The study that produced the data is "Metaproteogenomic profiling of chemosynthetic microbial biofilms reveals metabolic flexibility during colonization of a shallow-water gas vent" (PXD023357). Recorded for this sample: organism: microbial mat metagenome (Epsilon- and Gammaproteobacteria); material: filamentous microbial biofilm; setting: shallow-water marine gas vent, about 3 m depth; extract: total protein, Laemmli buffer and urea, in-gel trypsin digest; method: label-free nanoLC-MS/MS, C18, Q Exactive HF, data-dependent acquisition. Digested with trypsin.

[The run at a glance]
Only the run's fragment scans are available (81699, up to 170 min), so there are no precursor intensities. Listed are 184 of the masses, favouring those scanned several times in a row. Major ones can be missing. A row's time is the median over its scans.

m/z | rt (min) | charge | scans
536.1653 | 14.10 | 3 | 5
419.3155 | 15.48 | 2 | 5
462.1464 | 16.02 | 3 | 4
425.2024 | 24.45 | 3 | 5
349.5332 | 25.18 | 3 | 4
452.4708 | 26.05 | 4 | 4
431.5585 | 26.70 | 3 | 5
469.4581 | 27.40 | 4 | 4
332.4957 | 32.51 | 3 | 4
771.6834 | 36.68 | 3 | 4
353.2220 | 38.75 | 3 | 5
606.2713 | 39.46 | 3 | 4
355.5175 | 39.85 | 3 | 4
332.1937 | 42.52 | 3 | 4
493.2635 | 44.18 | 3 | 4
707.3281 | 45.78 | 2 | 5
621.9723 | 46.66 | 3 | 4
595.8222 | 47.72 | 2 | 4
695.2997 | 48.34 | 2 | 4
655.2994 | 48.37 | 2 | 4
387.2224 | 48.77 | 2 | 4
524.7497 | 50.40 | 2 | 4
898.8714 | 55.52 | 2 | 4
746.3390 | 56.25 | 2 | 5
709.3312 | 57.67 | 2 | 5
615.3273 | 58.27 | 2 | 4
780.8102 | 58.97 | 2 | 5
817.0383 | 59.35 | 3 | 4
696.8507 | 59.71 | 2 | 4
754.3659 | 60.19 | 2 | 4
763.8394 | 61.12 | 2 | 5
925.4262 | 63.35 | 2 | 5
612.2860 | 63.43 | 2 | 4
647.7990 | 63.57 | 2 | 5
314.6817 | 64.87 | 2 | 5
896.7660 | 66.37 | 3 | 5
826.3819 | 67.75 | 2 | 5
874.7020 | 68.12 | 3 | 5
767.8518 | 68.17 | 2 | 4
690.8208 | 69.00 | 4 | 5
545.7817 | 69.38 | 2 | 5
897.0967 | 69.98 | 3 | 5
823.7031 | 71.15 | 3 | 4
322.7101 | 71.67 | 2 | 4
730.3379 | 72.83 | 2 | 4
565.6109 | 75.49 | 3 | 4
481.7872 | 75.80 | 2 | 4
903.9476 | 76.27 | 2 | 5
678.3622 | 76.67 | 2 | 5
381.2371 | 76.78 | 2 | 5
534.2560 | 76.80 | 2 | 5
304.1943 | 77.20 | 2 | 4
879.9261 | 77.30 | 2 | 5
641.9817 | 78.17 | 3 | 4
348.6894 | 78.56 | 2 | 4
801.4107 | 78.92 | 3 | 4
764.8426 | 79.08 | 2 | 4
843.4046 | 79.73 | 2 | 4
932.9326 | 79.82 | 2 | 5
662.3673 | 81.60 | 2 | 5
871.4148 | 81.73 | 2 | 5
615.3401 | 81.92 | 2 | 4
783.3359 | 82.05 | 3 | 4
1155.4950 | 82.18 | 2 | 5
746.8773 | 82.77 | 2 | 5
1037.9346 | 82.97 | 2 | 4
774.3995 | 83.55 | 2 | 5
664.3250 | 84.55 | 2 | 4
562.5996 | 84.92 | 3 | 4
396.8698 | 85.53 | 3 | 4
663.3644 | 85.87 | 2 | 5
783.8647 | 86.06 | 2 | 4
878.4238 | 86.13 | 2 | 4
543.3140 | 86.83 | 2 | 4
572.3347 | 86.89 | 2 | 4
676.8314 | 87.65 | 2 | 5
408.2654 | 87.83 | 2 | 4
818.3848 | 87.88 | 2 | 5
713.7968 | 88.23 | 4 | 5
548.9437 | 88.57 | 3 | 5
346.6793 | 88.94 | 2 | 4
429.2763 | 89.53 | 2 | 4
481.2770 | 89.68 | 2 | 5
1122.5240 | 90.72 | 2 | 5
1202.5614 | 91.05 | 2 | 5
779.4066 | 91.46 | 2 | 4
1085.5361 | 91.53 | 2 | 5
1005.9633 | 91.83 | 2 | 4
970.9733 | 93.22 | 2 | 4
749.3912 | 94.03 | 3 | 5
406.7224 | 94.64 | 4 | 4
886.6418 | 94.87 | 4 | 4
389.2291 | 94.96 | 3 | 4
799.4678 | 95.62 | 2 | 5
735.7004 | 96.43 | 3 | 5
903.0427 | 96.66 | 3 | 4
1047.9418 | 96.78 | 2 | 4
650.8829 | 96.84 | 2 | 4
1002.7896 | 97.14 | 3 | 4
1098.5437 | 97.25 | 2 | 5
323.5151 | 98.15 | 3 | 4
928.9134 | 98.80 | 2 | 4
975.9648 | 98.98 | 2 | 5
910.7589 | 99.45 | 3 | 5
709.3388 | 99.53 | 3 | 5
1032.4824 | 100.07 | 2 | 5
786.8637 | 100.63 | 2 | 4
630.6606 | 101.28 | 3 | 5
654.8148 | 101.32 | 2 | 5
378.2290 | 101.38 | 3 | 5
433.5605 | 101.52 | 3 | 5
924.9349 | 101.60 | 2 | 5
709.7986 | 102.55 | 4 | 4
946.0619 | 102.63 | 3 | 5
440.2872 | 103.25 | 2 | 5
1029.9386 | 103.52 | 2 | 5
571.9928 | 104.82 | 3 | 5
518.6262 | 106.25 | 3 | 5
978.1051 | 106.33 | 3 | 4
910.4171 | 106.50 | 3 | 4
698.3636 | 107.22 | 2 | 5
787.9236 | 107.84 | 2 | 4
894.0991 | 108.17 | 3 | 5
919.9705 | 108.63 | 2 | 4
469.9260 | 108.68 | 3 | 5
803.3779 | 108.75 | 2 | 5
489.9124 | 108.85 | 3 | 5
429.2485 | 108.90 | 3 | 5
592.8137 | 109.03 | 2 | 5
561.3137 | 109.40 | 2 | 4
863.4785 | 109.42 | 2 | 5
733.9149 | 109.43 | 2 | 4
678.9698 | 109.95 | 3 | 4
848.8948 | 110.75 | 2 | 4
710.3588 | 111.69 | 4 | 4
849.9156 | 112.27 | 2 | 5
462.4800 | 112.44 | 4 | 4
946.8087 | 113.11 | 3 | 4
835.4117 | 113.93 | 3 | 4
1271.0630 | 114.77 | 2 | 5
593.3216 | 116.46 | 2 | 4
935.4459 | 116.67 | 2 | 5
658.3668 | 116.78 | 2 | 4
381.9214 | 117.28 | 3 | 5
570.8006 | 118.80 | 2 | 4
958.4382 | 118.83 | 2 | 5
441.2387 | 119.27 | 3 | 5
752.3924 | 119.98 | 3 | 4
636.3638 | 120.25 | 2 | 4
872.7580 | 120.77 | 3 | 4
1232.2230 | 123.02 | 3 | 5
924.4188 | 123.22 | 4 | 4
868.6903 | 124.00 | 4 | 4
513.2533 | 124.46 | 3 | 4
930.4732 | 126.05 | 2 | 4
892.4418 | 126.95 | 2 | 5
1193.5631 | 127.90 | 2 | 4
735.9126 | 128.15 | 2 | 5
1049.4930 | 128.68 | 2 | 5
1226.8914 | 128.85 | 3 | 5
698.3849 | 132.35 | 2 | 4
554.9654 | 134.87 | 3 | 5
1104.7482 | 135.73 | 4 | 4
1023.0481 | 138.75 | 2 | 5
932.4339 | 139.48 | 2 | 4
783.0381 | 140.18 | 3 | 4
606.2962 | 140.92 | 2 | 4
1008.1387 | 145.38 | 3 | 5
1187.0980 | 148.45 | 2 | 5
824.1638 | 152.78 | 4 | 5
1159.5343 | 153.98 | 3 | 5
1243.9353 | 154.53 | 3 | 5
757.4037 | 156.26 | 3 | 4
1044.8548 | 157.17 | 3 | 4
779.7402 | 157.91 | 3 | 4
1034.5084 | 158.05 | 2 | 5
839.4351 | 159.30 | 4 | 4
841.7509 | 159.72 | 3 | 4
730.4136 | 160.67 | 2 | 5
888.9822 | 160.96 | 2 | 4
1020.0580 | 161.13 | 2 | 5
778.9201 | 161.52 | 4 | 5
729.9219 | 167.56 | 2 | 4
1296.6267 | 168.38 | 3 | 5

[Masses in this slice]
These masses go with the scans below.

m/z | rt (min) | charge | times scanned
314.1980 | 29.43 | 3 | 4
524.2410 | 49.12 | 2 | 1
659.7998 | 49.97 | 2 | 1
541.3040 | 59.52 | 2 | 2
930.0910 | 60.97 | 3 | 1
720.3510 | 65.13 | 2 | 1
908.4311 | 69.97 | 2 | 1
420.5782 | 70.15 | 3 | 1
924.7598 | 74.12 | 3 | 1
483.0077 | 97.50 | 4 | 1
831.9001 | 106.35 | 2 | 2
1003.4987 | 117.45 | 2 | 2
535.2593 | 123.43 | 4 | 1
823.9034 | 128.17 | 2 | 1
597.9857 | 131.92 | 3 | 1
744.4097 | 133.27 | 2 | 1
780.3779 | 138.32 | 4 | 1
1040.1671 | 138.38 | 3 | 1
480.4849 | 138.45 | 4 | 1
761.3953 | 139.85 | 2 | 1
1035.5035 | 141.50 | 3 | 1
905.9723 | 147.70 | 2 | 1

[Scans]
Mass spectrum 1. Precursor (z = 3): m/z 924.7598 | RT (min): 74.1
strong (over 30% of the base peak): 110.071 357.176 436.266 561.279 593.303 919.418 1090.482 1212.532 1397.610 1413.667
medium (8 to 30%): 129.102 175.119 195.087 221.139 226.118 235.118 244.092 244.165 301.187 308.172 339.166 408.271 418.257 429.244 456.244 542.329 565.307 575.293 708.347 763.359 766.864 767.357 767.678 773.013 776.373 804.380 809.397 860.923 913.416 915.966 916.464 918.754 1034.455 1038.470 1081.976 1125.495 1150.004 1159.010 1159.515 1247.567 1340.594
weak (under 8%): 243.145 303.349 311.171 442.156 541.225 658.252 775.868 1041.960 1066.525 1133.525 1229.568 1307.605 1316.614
Sequence: ENLVHPNDDVNKGQSSNDTFPTGMR, probability 99%
Assigned peaks: 110.071 = immonium H; 175.119 = y1; 235.118 = int(HP); 243.145 = int(NK); 244.092 = b2; 339.166 = b3-18; 357.176 = b3; 442.156 = int(PNDD); 456.244 = b4; 541.225 = int(PNDDV); 561.279 = y5; 565.307 = a5; 575.293 = b5-18; 593.303 = b5; 708.347 = y6; 763.359 = y14(2+); 809.397 = y7; 918.754 = parent-18(3+); 919.418 = b8; 1034.455 = b9; 1038.470 = y9; 1041.960 = y19(2+); 1081.976 = y20-17(2+); 1090.482 = y20(2+); 1125.495 = y10; 1133.525 = b10; 1150.004 = y21-18(2+); 1159.010 = y21(2+); 1159.515 = y21(2+) M+1; 1212.532 = y11; 1229.568 = b11-18; 1247.567 = b11; 1340.594 = y12; 1397.610 = y13

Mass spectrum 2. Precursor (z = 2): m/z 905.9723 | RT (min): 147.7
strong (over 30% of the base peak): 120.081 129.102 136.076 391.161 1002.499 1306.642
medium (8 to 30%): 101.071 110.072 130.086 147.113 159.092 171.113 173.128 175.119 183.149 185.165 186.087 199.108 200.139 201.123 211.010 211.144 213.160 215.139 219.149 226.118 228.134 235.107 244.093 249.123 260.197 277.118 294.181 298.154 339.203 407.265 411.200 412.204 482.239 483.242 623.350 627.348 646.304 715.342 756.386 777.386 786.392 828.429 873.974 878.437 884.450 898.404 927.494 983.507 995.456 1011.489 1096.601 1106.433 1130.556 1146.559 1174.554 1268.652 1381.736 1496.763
Sequence: KWDLGDIVGAEGYLFK, probability 99%
Assigned peaks: 120.081 = immonium F; 129.102 = y1-18; 130.086 = y1-17; 136.076 = immonium Y; 147.113 = y1; 159.092 = immonium W; 228.134 = int(VGA); 294.181 = y2; 298.154 = b2-17; 407.265 = y3; 627.348 = y5; 715.342 = b6; 756.386 = y6; 828.429 = b7; 884.450 = y8; 927.494 = b8; 1096.601 = y10; 1268.652 = y12; 1381.736 = y13; 1496.763 = y14

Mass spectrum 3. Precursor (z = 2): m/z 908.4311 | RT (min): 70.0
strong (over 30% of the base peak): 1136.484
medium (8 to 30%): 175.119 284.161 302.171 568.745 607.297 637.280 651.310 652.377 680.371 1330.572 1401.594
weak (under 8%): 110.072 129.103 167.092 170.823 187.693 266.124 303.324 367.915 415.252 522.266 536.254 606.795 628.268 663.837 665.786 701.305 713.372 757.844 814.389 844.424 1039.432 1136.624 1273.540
Sequence: TSIIAGHPGESDEAFER, probability 99%
Assigned peaks: 110.072 = immonium H; 175.119 = y1; 266.124 = int(AGH); 284.161 = b3-18; 302.171 = b3; 415.252 = b4; 522.266 = y4; 568.745 = y10(2+); 628.268 = y11-18(2+); 637.280 = y11(2+); 651.310 = y5; 652.377 = a7; 665.786 = y12(2+); 680.371 = b7; 701.305 = y13(2+); 757.844 = y14(2+); 814.389 = y15(2+); 1039.432 = y9; 1136.484 = y10; 1273.540 = y11; 1330.572 = y12; 1401.594 = y13

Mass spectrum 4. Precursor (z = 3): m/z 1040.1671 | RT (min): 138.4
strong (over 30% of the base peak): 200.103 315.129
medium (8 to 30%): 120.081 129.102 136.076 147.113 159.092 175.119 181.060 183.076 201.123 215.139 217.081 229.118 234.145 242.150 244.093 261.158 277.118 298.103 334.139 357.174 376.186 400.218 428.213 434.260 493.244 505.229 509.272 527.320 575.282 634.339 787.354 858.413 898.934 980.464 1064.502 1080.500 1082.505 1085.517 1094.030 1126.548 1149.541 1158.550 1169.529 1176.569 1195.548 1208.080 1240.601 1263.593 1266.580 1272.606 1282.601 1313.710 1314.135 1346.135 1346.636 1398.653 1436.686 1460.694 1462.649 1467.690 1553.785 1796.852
Sequence: AQDLFEVENLYSLENASLSHHLDQAM(ox)K, probability 99%
Assigned peaks: 120.081 = immonium F; 129.102 = y1-18; 136.076 = immonium Y; 147.113 = y1; 183.076 = b2-17; 200.103 = b2; 201.123 = int(SL); 229.118 = int(DL); 244.093 = int(QD); 261.158 = int(LF); 277.118 = y2-17; 298.103 = b3-17; 315.129 = b3; 357.174 = int(QDL); 376.186 = int(DLF); 400.218 = a4; 428.213 = b4; 493.244 = y4; 505.229 = int(DLFE); 575.282 = b5; 858.413 = y7; 898.934 = y16(2+); 980.464 = y17(2+); 1064.502 = y9-18; 1082.505 = y9; 1085.517 = y19-17(2+); 1094.030 = y19(2+); 1126.548 = y20-64(2+); 1149.541 = y20-18(2+); 1158.550 = y20(2+); 1208.080 = y21(2+); 1240.601 = y22-64(2+); 1263.593 = y22-18(2+); 1272.606 = y22(2+); 1314.135 = y23-64(2+); 1346.135 = y23(2+); 1346.636 = y23(2+) M+1; 1467.690 = y13; 1796.852 = y16

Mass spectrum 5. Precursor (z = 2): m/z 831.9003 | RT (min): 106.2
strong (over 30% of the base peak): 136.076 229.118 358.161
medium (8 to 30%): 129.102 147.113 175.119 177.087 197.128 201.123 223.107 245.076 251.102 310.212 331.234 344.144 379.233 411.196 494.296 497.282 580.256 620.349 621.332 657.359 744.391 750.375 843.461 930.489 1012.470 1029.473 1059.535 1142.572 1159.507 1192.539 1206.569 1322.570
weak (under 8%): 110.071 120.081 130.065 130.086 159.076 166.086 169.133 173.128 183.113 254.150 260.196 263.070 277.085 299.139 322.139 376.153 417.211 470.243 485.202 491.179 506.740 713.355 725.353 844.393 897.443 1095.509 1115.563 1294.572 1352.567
Sequence: no peptide assigned

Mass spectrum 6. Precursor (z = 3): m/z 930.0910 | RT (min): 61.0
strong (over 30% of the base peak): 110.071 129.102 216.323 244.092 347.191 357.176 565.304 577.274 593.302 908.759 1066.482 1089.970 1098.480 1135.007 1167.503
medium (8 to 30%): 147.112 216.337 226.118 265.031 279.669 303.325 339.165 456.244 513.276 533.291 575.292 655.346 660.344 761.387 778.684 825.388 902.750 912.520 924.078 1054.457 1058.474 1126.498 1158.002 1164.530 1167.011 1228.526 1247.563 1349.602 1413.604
Relative to scan 1, the neutral mass is about 15.99 Da heavier. Recurring here: scan 1's b2, b3, b4, b5 and b11. Moved by the same mass: scan 1's y5 to 577.274, y7 to 825.388, y9 to 1054.457, y11 to 1228.526, y13 to 1413.604.
Sequence: ENLVHPNDDVNKGQSSNDTFPTGM(ox)R, probability 90%
Assigned peaks: 110.071 = immonium H; 244.092 = b2; 339.165 = b3-18; 357.176 = b3; 456.244 = b4; 513.276 = y5-64; 565.304 = a5; 575.292 = b5-18; 577.274 = y5; 593.302 = b5; 660.344 = y6-64; 761.387 = y7-64; 825.388 = y7; 908.759 = parent-64(3+); 924.078 = parent-18(3+); 1054.457 = y9; 1066.482 = y20-64(2+); 1089.970 = y20-17(2+); 1098.480 = y20(2+); 1135.007 = y21-64(2+); 1158.002 = y21-18(2+); 1164.530 = y11-64; 1167.011 = y21(2+); 1167.503 = y21(2+) M+1; 1228.526 = y11; 1247.563 = b11; 1349.602 = y13-64; 1413.604 = y13

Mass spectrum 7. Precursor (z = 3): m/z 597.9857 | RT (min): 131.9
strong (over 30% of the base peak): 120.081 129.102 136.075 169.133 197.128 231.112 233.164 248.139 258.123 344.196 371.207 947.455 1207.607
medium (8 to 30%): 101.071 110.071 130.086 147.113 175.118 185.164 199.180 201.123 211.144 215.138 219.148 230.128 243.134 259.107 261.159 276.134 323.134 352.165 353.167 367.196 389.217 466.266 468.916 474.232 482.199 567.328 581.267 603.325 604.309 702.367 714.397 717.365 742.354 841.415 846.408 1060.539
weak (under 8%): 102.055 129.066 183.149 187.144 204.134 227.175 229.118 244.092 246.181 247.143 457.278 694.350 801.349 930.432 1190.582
Sequence: QFIPVFITENHVGYK, probability 99%
Assigned peaks: 101.071 = a1; 102.055 = immonium E; 110.071 = immonium H; 120.081 = immonium F; 129.102 = y1-18; 130.086 = y1-17; 136.075 = immonium Y; 147.113 = y1; 169.133 = int(PV-28); 183.149 = int(IP-28); 187.144 = int(IT-28); 197.128 = int(PV); 211.144 = int(IP); 215.138 = int(IT); 219.148 = int(VF-28); 233.164 = int(FI-28); 244.092 = int(EN); 247.143 = int(VF); 248.139 = a2; 258.123 = b2-18; 259.107 = b2-17; 261.159 = int(FI); 276.134 = b2; 344.196 = int(PVF); 367.196 = y3; 371.207 = b3-18; 389.217 = b3; 457.278 = int(FIPV); 466.266 = y4; 474.232 = y8(2+); 482.199 = int(TENH); 567.328 = b5-18; 603.325 = y5; 604.309 = y10(2+); 702.367 = y12(2+); 714.397 = b6-18; 717.365 = y6; 846.408 = y7; 930.432 = y8-17; 947.455 = y8; 1060.539 = y9; 1190.582 = y10-17; 1207.607 = y10

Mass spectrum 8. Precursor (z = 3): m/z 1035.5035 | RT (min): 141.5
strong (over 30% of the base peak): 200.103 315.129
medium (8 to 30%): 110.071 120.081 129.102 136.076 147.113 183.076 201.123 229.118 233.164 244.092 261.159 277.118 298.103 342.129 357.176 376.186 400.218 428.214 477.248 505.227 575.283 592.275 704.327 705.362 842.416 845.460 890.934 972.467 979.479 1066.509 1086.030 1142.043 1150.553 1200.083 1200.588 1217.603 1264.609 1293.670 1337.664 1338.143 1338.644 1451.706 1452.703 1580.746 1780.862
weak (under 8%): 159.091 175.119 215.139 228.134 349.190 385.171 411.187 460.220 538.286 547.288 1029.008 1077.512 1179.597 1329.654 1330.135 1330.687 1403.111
Sequence: AQDLFEVENLYSLENASLSHHLDQAMK at M+2, probability 99%
Assigned peaks: 110.071 = immonium H; 120.081 = immonium F; 129.102 = y1-18; 136.076 = immonium Y; 147.113 = y1; 183.076 = b2-17; 200.103 = b2; 201.123 = int(SL); 228.134 = int(NL); 229.118 = int(DL); 233.164 = int(LF-28); 244.092 = int(QD); 261.159 = int(LF); 277.118 = int(FE); 298.103 = b3-17; 315.129 = b3; 349.190 = y3; 357.176 = int(QDL); 376.186 = int(DLF); 400.218 = a4; 411.187 = b4-17; 428.214 = b4; 460.220 = y4-17; 477.248 = y4; 505.227 = int(DLFE); 547.288 = a5; 575.283 = b5; 592.275 = y5; 704.327 = b6; 705.362 = y6; 842.416 = y7; 890.934 = y16(2+); 972.467 = y17(2+); 979.479 = y8; 1029.008 = y18(2+); 1066.509 = y9; 1077.512 = y19-17(2+); 1086.030 = y19(2+); 1142.043 = y20-17(2+); 1150.553 = y20(2+); 1179.597 = y10; 1200.083 = y21(2+); 1200.588 = y21(2+) M+1; 1264.609 = y22(2+); 1337.664 = y12; 1338.143 = y23(2+); 1338.644 = y23(2+) M+1; 1451.706 = y13; 1452.703 = y13 M+1; 1580.746 = y14; 1780.862 = y16

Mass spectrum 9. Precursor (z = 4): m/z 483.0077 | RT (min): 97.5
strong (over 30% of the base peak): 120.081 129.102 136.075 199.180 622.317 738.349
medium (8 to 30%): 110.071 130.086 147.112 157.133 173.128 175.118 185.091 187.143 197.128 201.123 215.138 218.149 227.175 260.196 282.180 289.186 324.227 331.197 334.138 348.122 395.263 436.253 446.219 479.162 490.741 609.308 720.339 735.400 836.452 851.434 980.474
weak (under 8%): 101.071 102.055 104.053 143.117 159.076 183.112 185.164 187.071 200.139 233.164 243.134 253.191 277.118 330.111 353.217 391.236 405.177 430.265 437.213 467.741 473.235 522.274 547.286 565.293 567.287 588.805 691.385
Sequence: HKVDSPSGTALTLGEFAAK, probability 99%
Assigned peaks: 102.055 = immonium E; 110.071 = immonium H; 120.081 = immonium F; 129.102 = y1-18; 130.086 = y1-17; 147.112 = y1; 200.139 = y2-18; 201.123 = y2-17; 218.149 = y2; 289.186 = y3; 334.138 = int(GEF); 405.177 = int(GEFA); 436.253 = y4; 446.219 = b9-18(2+); 490.741 = b10(2+); 547.286 = b11(2+); 565.293 = y5; 567.287 = b5; 588.805 = b12-18(2+); 622.317 = y6; 735.400 = y7; 836.452 = y8; 980.474 = b10

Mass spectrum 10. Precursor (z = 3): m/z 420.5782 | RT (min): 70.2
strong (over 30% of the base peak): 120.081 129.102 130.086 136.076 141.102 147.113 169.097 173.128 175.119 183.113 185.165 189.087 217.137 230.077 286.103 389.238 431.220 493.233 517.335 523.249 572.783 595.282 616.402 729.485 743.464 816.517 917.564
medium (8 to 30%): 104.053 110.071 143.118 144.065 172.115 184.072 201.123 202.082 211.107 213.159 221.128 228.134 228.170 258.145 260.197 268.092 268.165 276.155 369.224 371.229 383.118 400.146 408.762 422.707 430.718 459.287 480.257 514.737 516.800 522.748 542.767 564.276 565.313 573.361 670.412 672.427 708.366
Sequence: LNDTTVVKLEK, probability 99%
Assigned peaks: 129.102 = y1-18; 130.086 = y1-17; 147.113 = y1; 211.107 = b2-17; 228.134 = b2; 258.145 = y2-18; 276.155 = y2; 371.229 = y3-18; 389.238 = y3; 408.762 = y7(2+); 459.287 = y8(2+); 516.800 = y9(2+); 517.335 = y4; 565.313 = y10-17(2+); 616.402 = y5; 816.517 = y7; 917.564 = y8

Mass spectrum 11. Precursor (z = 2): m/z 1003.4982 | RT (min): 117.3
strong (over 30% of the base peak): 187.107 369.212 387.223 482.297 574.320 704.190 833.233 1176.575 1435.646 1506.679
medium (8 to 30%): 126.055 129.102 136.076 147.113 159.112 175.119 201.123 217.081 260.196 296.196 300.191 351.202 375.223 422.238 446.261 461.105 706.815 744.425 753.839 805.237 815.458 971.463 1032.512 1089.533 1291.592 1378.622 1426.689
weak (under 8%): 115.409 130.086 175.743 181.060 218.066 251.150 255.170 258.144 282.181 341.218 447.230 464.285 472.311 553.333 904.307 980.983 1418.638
Sequence: SVLSIAGSDSGGC(cam)AGIQADIK, probability 99%
Assigned peaks: 129.102 = y1-18; 130.086 = y1-17; 147.113 = y1; 159.112 = a2; 187.107 = b2; 201.123 = int(LS); 260.196 = y2; 282.181 = b3-18; 300.191 = b3; 369.212 = b4-18; 375.223 = y3; 387.223 = b4; 446.261 = y4; 482.297 = b5-18; 553.333 = b6-18; 574.320 = y5; 744.425 = y7; 753.839 = y16(2+); 815.458 = y8; 1032.512 = y10; 1089.533 = y11; 1176.575 = y12; 1291.592 = y13; 1378.622 = y14; 1435.646 = y15; 1506.679 = y16

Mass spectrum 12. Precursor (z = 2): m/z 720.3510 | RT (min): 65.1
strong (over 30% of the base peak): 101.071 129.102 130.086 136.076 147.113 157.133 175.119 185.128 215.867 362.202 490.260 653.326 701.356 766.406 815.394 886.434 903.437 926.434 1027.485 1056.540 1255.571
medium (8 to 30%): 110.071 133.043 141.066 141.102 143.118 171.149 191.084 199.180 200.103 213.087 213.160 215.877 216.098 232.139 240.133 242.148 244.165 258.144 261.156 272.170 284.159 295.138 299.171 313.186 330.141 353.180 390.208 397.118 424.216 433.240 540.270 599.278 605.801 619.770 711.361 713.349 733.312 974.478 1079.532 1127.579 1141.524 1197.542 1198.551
Sequence: ALGGNTC(cam)LYGATGGK, probability 99%
Assigned peaks: 129.102 = y1-18; 130.086 = y1-17; 133.043 = immonium C(cam); 136.076 = immonium Y; 147.113 = y1; 157.133 = a2; 185.128 = b2; 216.098 = int(NT); 242.148 = b3; 261.156 = y3; 299.171 = b4; 330.141 = int(GGNT); 362.202 = y4; 433.240 = y5; 490.260 = y6; 619.770 = y13-17(2+); 653.326 = y7; 766.406 = y8; 926.434 = y9; 1027.485 = y10; 1141.524 = y11; 1198.551 = y12; 1255.571 = y13

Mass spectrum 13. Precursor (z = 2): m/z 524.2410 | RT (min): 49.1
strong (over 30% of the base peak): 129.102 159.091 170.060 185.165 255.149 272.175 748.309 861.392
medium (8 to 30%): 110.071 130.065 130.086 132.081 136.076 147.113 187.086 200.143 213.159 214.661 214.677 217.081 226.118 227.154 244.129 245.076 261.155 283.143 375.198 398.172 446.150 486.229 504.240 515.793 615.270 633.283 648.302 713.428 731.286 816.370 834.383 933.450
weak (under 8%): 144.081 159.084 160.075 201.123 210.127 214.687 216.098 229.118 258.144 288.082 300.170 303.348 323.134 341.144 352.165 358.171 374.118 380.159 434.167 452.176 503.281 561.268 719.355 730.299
Sequence: none found

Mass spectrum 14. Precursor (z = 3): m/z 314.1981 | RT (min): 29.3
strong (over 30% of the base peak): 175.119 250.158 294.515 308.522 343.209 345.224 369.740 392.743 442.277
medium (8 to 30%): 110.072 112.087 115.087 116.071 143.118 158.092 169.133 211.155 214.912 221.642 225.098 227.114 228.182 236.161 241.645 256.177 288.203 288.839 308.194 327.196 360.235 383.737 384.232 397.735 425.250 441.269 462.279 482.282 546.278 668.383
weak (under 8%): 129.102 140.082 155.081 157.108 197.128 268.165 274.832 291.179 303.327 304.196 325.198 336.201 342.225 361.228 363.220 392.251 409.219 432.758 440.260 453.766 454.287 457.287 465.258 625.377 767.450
Sequence: RVSRPGLR, probability 99%
Assigned peaks: 112.087 = immonium R-17; 155.081 = int(PG); 157.108 = y1-18; 158.092 = y1-17; 175.119 = y1; 221.642 = y4(2+); 228.182 = a2; 241.645 = b4-17(2+); 250.158 = b4(2+); 256.177 = b2; 268.165 = int(PGL); 288.203 = y2; 291.179 = y5-17(2+); 308.194 = parent-18(3+); 308.522 = parent-17(3+); 325.198 = b3-18; 327.196 = b6(2+); 343.209 = b3; 345.224 = y3; 383.737 = b7(2+); 384.232 = y7-17(2+); 392.743 = y7(2+); 425.250 = y4-17; 440.260 = int(VSRP); 442.277 = y4; 482.282 = b4-17; 668.383 = y6-17; 767.450 = y7-17

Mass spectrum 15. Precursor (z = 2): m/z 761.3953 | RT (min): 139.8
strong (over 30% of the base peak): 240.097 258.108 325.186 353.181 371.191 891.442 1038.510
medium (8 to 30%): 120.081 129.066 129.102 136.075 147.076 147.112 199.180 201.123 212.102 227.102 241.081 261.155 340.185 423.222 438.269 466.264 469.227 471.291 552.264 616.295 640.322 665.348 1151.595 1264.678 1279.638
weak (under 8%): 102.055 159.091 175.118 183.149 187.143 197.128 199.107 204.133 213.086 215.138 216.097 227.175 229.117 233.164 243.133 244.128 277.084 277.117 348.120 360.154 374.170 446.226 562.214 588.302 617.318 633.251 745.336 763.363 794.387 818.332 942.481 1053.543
Sequence: EQIIFPEIEFEK, probability 99%
Assigned peaks: 102.055 = a1; 120.081 = immonium F; 129.102 = y1-18; 147.112 = y1; 199.107 = int(PE-28); 199.180 = int(II-28); 215.138 = int(EI-28); 227.102 = int(PE); 227.175 = int(II); 240.097 = b2-18; 241.081 = b2-17; 243.133 = int(EI); 258.108 = b2; 277.117 = int(EF); 340.185 = int(PEI); 353.181 = b3-18; 371.191 = b3; 374.170 = int(FPE); 423.222 = y3; 446.226 = y7(2+); 466.264 = b4-18; 469.227 = int(PEIE); 471.291 = int(IIFP); 552.264 = y4; 616.295 = int(PEIEF); 665.348 = y5; 745.336 = int(PEIEFE); 794.387 = y6; 891.442 = y7; 1038.510 = y8; 1151.595 = y9; 1264.678 = y10

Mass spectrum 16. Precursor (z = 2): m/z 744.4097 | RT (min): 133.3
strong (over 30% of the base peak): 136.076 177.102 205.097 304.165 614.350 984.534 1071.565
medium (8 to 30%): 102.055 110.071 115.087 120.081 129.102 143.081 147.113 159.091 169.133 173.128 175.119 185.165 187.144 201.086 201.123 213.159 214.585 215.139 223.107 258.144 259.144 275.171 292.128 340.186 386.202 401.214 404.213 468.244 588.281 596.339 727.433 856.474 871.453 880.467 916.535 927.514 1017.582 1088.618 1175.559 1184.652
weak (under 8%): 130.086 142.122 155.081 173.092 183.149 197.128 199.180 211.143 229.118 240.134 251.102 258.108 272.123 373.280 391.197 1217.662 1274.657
Sequence: no confident match

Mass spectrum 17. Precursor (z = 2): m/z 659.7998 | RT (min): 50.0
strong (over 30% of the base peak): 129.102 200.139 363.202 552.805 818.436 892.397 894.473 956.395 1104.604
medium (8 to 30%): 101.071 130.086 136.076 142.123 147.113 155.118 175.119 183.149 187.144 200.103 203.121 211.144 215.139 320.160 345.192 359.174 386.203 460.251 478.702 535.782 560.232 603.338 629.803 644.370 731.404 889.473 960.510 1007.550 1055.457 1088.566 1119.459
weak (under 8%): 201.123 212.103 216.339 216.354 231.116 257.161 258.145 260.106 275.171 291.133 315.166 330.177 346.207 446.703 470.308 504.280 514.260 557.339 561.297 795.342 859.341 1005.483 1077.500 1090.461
Sequence: AKYPNYEM(ox)MR, probability 50% / AKYPNYEMM(ox)R, probability 40%
Assigned peaks under the best match: 136.076 = immonium Y; 175.119 = y1; 200.139 = b2; 345.192 = b3-18; 363.202 = b3; 446.703 = y7-64(2+); 460.251 = b4; 478.702 = y7(2+); 560.232 = y8(2+); 795.342 = y6-64; 859.341 = y6; 892.397 = y7-64; 956.395 = y7; 1055.457 = y8-64; 1119.459 = y8

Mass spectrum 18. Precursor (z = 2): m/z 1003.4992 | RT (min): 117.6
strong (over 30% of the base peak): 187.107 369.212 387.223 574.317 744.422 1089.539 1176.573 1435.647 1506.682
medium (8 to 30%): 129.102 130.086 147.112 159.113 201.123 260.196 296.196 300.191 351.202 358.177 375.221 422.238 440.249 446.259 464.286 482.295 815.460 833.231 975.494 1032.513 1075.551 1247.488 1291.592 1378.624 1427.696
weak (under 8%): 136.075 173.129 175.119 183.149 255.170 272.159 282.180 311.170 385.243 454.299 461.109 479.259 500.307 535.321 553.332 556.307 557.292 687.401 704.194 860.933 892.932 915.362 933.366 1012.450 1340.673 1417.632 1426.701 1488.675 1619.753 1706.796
The same precursor as scan 11 and at about the same time. The peaks in common include that scan's y8, y10, y11, y12, y13, y14, y15 and y16.
Sequence: SVLSIAGSDSGGC(cam)AGIQADIK, probability 99%
Assigned peaks: 129.102 = y1-18; 130.086 = y1-17; 147.112 = y1; 159.113 = a2; 173.129 = int(LS-28); 187.107 = b2; 201.123 = int(LS); 260.196 = y2; 272.159 = int(SIA); 282.180 = b3-18; 300.191 = b3; 369.212 = b4-18; 375.221 = y3; 385.243 = int(LSIA); 387.223 = b4; 446.259 = y4; 482.295 = b5-18; 500.307 = b5; 553.332 = b6-18; 556.307 = y5-18; 557.292 = y5-17; 574.317 = y5; 687.401 = y6; 744.422 = y7; 815.460 = y8; 975.494 = y9; 1032.513 = y10; 1089.539 = y11; 1176.573 = y12; 1291.592 = y13; 1378.624 = y14; 1417.632 = y15-18; 1435.647 = y15; 1488.675 = y16-18; 1506.682 = y16; 1619.753 = y17; 1706.796 = y18

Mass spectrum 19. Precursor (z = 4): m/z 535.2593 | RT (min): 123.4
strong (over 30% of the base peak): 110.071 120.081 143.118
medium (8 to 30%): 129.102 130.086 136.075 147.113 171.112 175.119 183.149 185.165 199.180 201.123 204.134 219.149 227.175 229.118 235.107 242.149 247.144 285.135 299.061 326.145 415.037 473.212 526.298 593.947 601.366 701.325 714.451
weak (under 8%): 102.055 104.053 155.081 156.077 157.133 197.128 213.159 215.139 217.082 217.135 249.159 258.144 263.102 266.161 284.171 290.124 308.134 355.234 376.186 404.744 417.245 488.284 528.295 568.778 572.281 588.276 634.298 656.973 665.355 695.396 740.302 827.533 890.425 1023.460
Sequence: unassigned

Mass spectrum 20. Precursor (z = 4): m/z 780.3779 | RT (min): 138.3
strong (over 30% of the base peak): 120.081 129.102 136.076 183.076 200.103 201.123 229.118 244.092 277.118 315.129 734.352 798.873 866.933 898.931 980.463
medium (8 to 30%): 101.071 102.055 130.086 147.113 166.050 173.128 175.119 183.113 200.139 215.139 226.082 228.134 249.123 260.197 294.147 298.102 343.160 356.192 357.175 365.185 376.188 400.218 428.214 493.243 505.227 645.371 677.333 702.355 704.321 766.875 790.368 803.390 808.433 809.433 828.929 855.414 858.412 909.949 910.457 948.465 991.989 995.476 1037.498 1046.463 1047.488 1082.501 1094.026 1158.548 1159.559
Same neutral mass as scan 4, in a different charge state and at about the same time. Shared peaks include that scan's y1, y4, y7, y9, y16(2+), y17(2+), y19(2+) and y20(2+).
Sequence: AQDLFEVENLYSLENASLSHHLDQAM(ox)K, probability 99%
Assigned peaks: 101.071 = immonium Q; 102.055 = immonium E; 120.081 = immonium F; 129.102 = y1-18; 130.086 = y1-17; 136.076 = immonium Y; 147.113 = y1; 173.128 = int(SL-28); 183.076 = b2-17; 183.113 = int(SL-18); 200.103 = b2; 200.139 = int(NL-28); 201.123 = int(SL); 228.134 = int(NL); 229.118 = int(DL); 244.092 = int(QD); 277.118 = y2-17; 294.147 = y2; 298.102 = b3-17; 315.129 = b3; 343.160 = int(VEN); 357.175 = int(QDL); 365.185 = y3; 376.188 = int(DLF); 400.218 = a4; 428.214 = b4; 493.243 = y4; 505.227 = int(DLFE); 677.333 = y12(2+); 702.355 = y13-64(2+); 704.321 = b6; 734.352 = y13(2+); 766.875 = y14-64(2+); 790.368 = y14-17(2+); 798.873 = y14(2+); 803.390 = b7; 855.414 = y15(2+); 858.412 = y7; 866.933 = y16-64(2+); 898.931 = y16(2+); 948.465 = y17-64(2+); 980.463 = y17(2+); 995.476 = y8; 1082.501 = y9; 1094.026 = y19(2+); 1158.548 = y20(2+); 1159.559 = b10

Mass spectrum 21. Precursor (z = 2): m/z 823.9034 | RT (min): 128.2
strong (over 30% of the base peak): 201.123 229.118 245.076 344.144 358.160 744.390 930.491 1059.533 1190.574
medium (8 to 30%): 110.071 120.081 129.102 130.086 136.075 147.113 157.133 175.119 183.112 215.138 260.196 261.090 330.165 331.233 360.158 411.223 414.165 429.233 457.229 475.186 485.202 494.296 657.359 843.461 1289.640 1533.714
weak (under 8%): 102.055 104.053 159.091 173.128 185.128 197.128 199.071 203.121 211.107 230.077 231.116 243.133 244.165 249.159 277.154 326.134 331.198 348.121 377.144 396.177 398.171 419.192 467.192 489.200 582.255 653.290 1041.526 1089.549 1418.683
Sequence: no reliable match

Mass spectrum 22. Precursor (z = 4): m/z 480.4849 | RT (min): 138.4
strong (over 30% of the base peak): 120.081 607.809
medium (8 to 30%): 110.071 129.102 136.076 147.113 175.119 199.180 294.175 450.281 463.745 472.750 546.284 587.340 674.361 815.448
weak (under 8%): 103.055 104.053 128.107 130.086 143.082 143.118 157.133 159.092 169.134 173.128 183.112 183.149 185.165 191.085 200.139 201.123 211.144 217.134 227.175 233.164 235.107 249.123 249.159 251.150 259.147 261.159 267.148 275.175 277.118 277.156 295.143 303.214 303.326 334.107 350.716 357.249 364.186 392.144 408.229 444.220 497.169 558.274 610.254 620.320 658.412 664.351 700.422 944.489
Sequence: unassigned

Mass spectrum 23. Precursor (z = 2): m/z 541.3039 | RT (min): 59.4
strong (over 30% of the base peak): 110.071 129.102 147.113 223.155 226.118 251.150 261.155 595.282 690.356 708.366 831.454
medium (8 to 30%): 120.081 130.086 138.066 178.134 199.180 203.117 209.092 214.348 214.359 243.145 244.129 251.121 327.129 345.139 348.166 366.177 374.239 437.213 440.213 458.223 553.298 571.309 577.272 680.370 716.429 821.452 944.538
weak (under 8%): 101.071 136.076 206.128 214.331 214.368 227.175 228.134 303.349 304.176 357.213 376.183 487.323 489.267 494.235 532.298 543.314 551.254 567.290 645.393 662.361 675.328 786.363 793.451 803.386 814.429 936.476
Sequence: HLDAGTLLNK, probability 99%
Assigned peaks: 110.071 = immonium H; 129.102 = y1-18; 130.086 = y1-17; 147.113 = y1; 199.180 = int(LL-28); 223.155 = a2; 227.175 = int(LL); 228.134 = int(LN); 243.145 = y2-18; 244.129 = y2-17; 251.150 = b2; 261.155 = y2; 345.139 = int(DAGT); 348.166 = b3-18; 357.213 = y3-17; 366.177 = b3; 374.239 = y3; 437.213 = b4; 487.323 = y4; 494.235 = b5; 532.298 = parent-18(2+); 567.290 = a6; 577.272 = b6-18; 595.282 = b6; 645.393 = y6; 680.370 = a7; 690.356 = b7-18; 708.366 = b7; 716.429 = y7; 793.451 = a8; 814.429 = y8-17; 821.452 = b8; 831.454 = y8; 944.538 = y9

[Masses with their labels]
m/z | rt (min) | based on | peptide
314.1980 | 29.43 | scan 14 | RVSRPGLR
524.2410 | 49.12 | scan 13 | unassigned
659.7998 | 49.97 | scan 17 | AKYPNYEM(ox)MR (site uncertain)
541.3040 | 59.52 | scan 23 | HLDAGTLLNK
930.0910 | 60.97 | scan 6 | ENLVHPNDDVNKGQSSNDTFPTGM(ox)R
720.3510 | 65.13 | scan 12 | ALGGNTC(cam)LYGATGGK
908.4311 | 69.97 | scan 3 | TSIIAGHPGESDEAFER
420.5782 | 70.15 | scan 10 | LNDTTVVKLEK
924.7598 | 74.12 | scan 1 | ENLVHPNDDVNKGQSSNDTFPTGMR
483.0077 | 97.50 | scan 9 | HKVDSPSGTALTLGEFAAK
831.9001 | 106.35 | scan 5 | unassigned
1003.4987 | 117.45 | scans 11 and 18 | SVLSIAGSDSGGC(cam)AGIQADIK
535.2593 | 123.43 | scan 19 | unassigned
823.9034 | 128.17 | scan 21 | unassigned
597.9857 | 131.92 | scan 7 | QFIPVFITENHVGYK
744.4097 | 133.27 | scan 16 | unassigned
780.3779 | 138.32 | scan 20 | AQDLFEVENLYSLENASLSHHLDQAM(ox)K
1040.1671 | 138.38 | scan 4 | AQDLFEVENLYSLENASLSHHLDQAM(ox)K
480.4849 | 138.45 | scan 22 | unassigned
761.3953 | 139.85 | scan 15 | EQIIFPEIEFEK
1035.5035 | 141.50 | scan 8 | AQDLFEVENLYSLENASLSHHLDQAMK at M+2
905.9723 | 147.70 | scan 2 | KWDLGDIVGAEGYLFK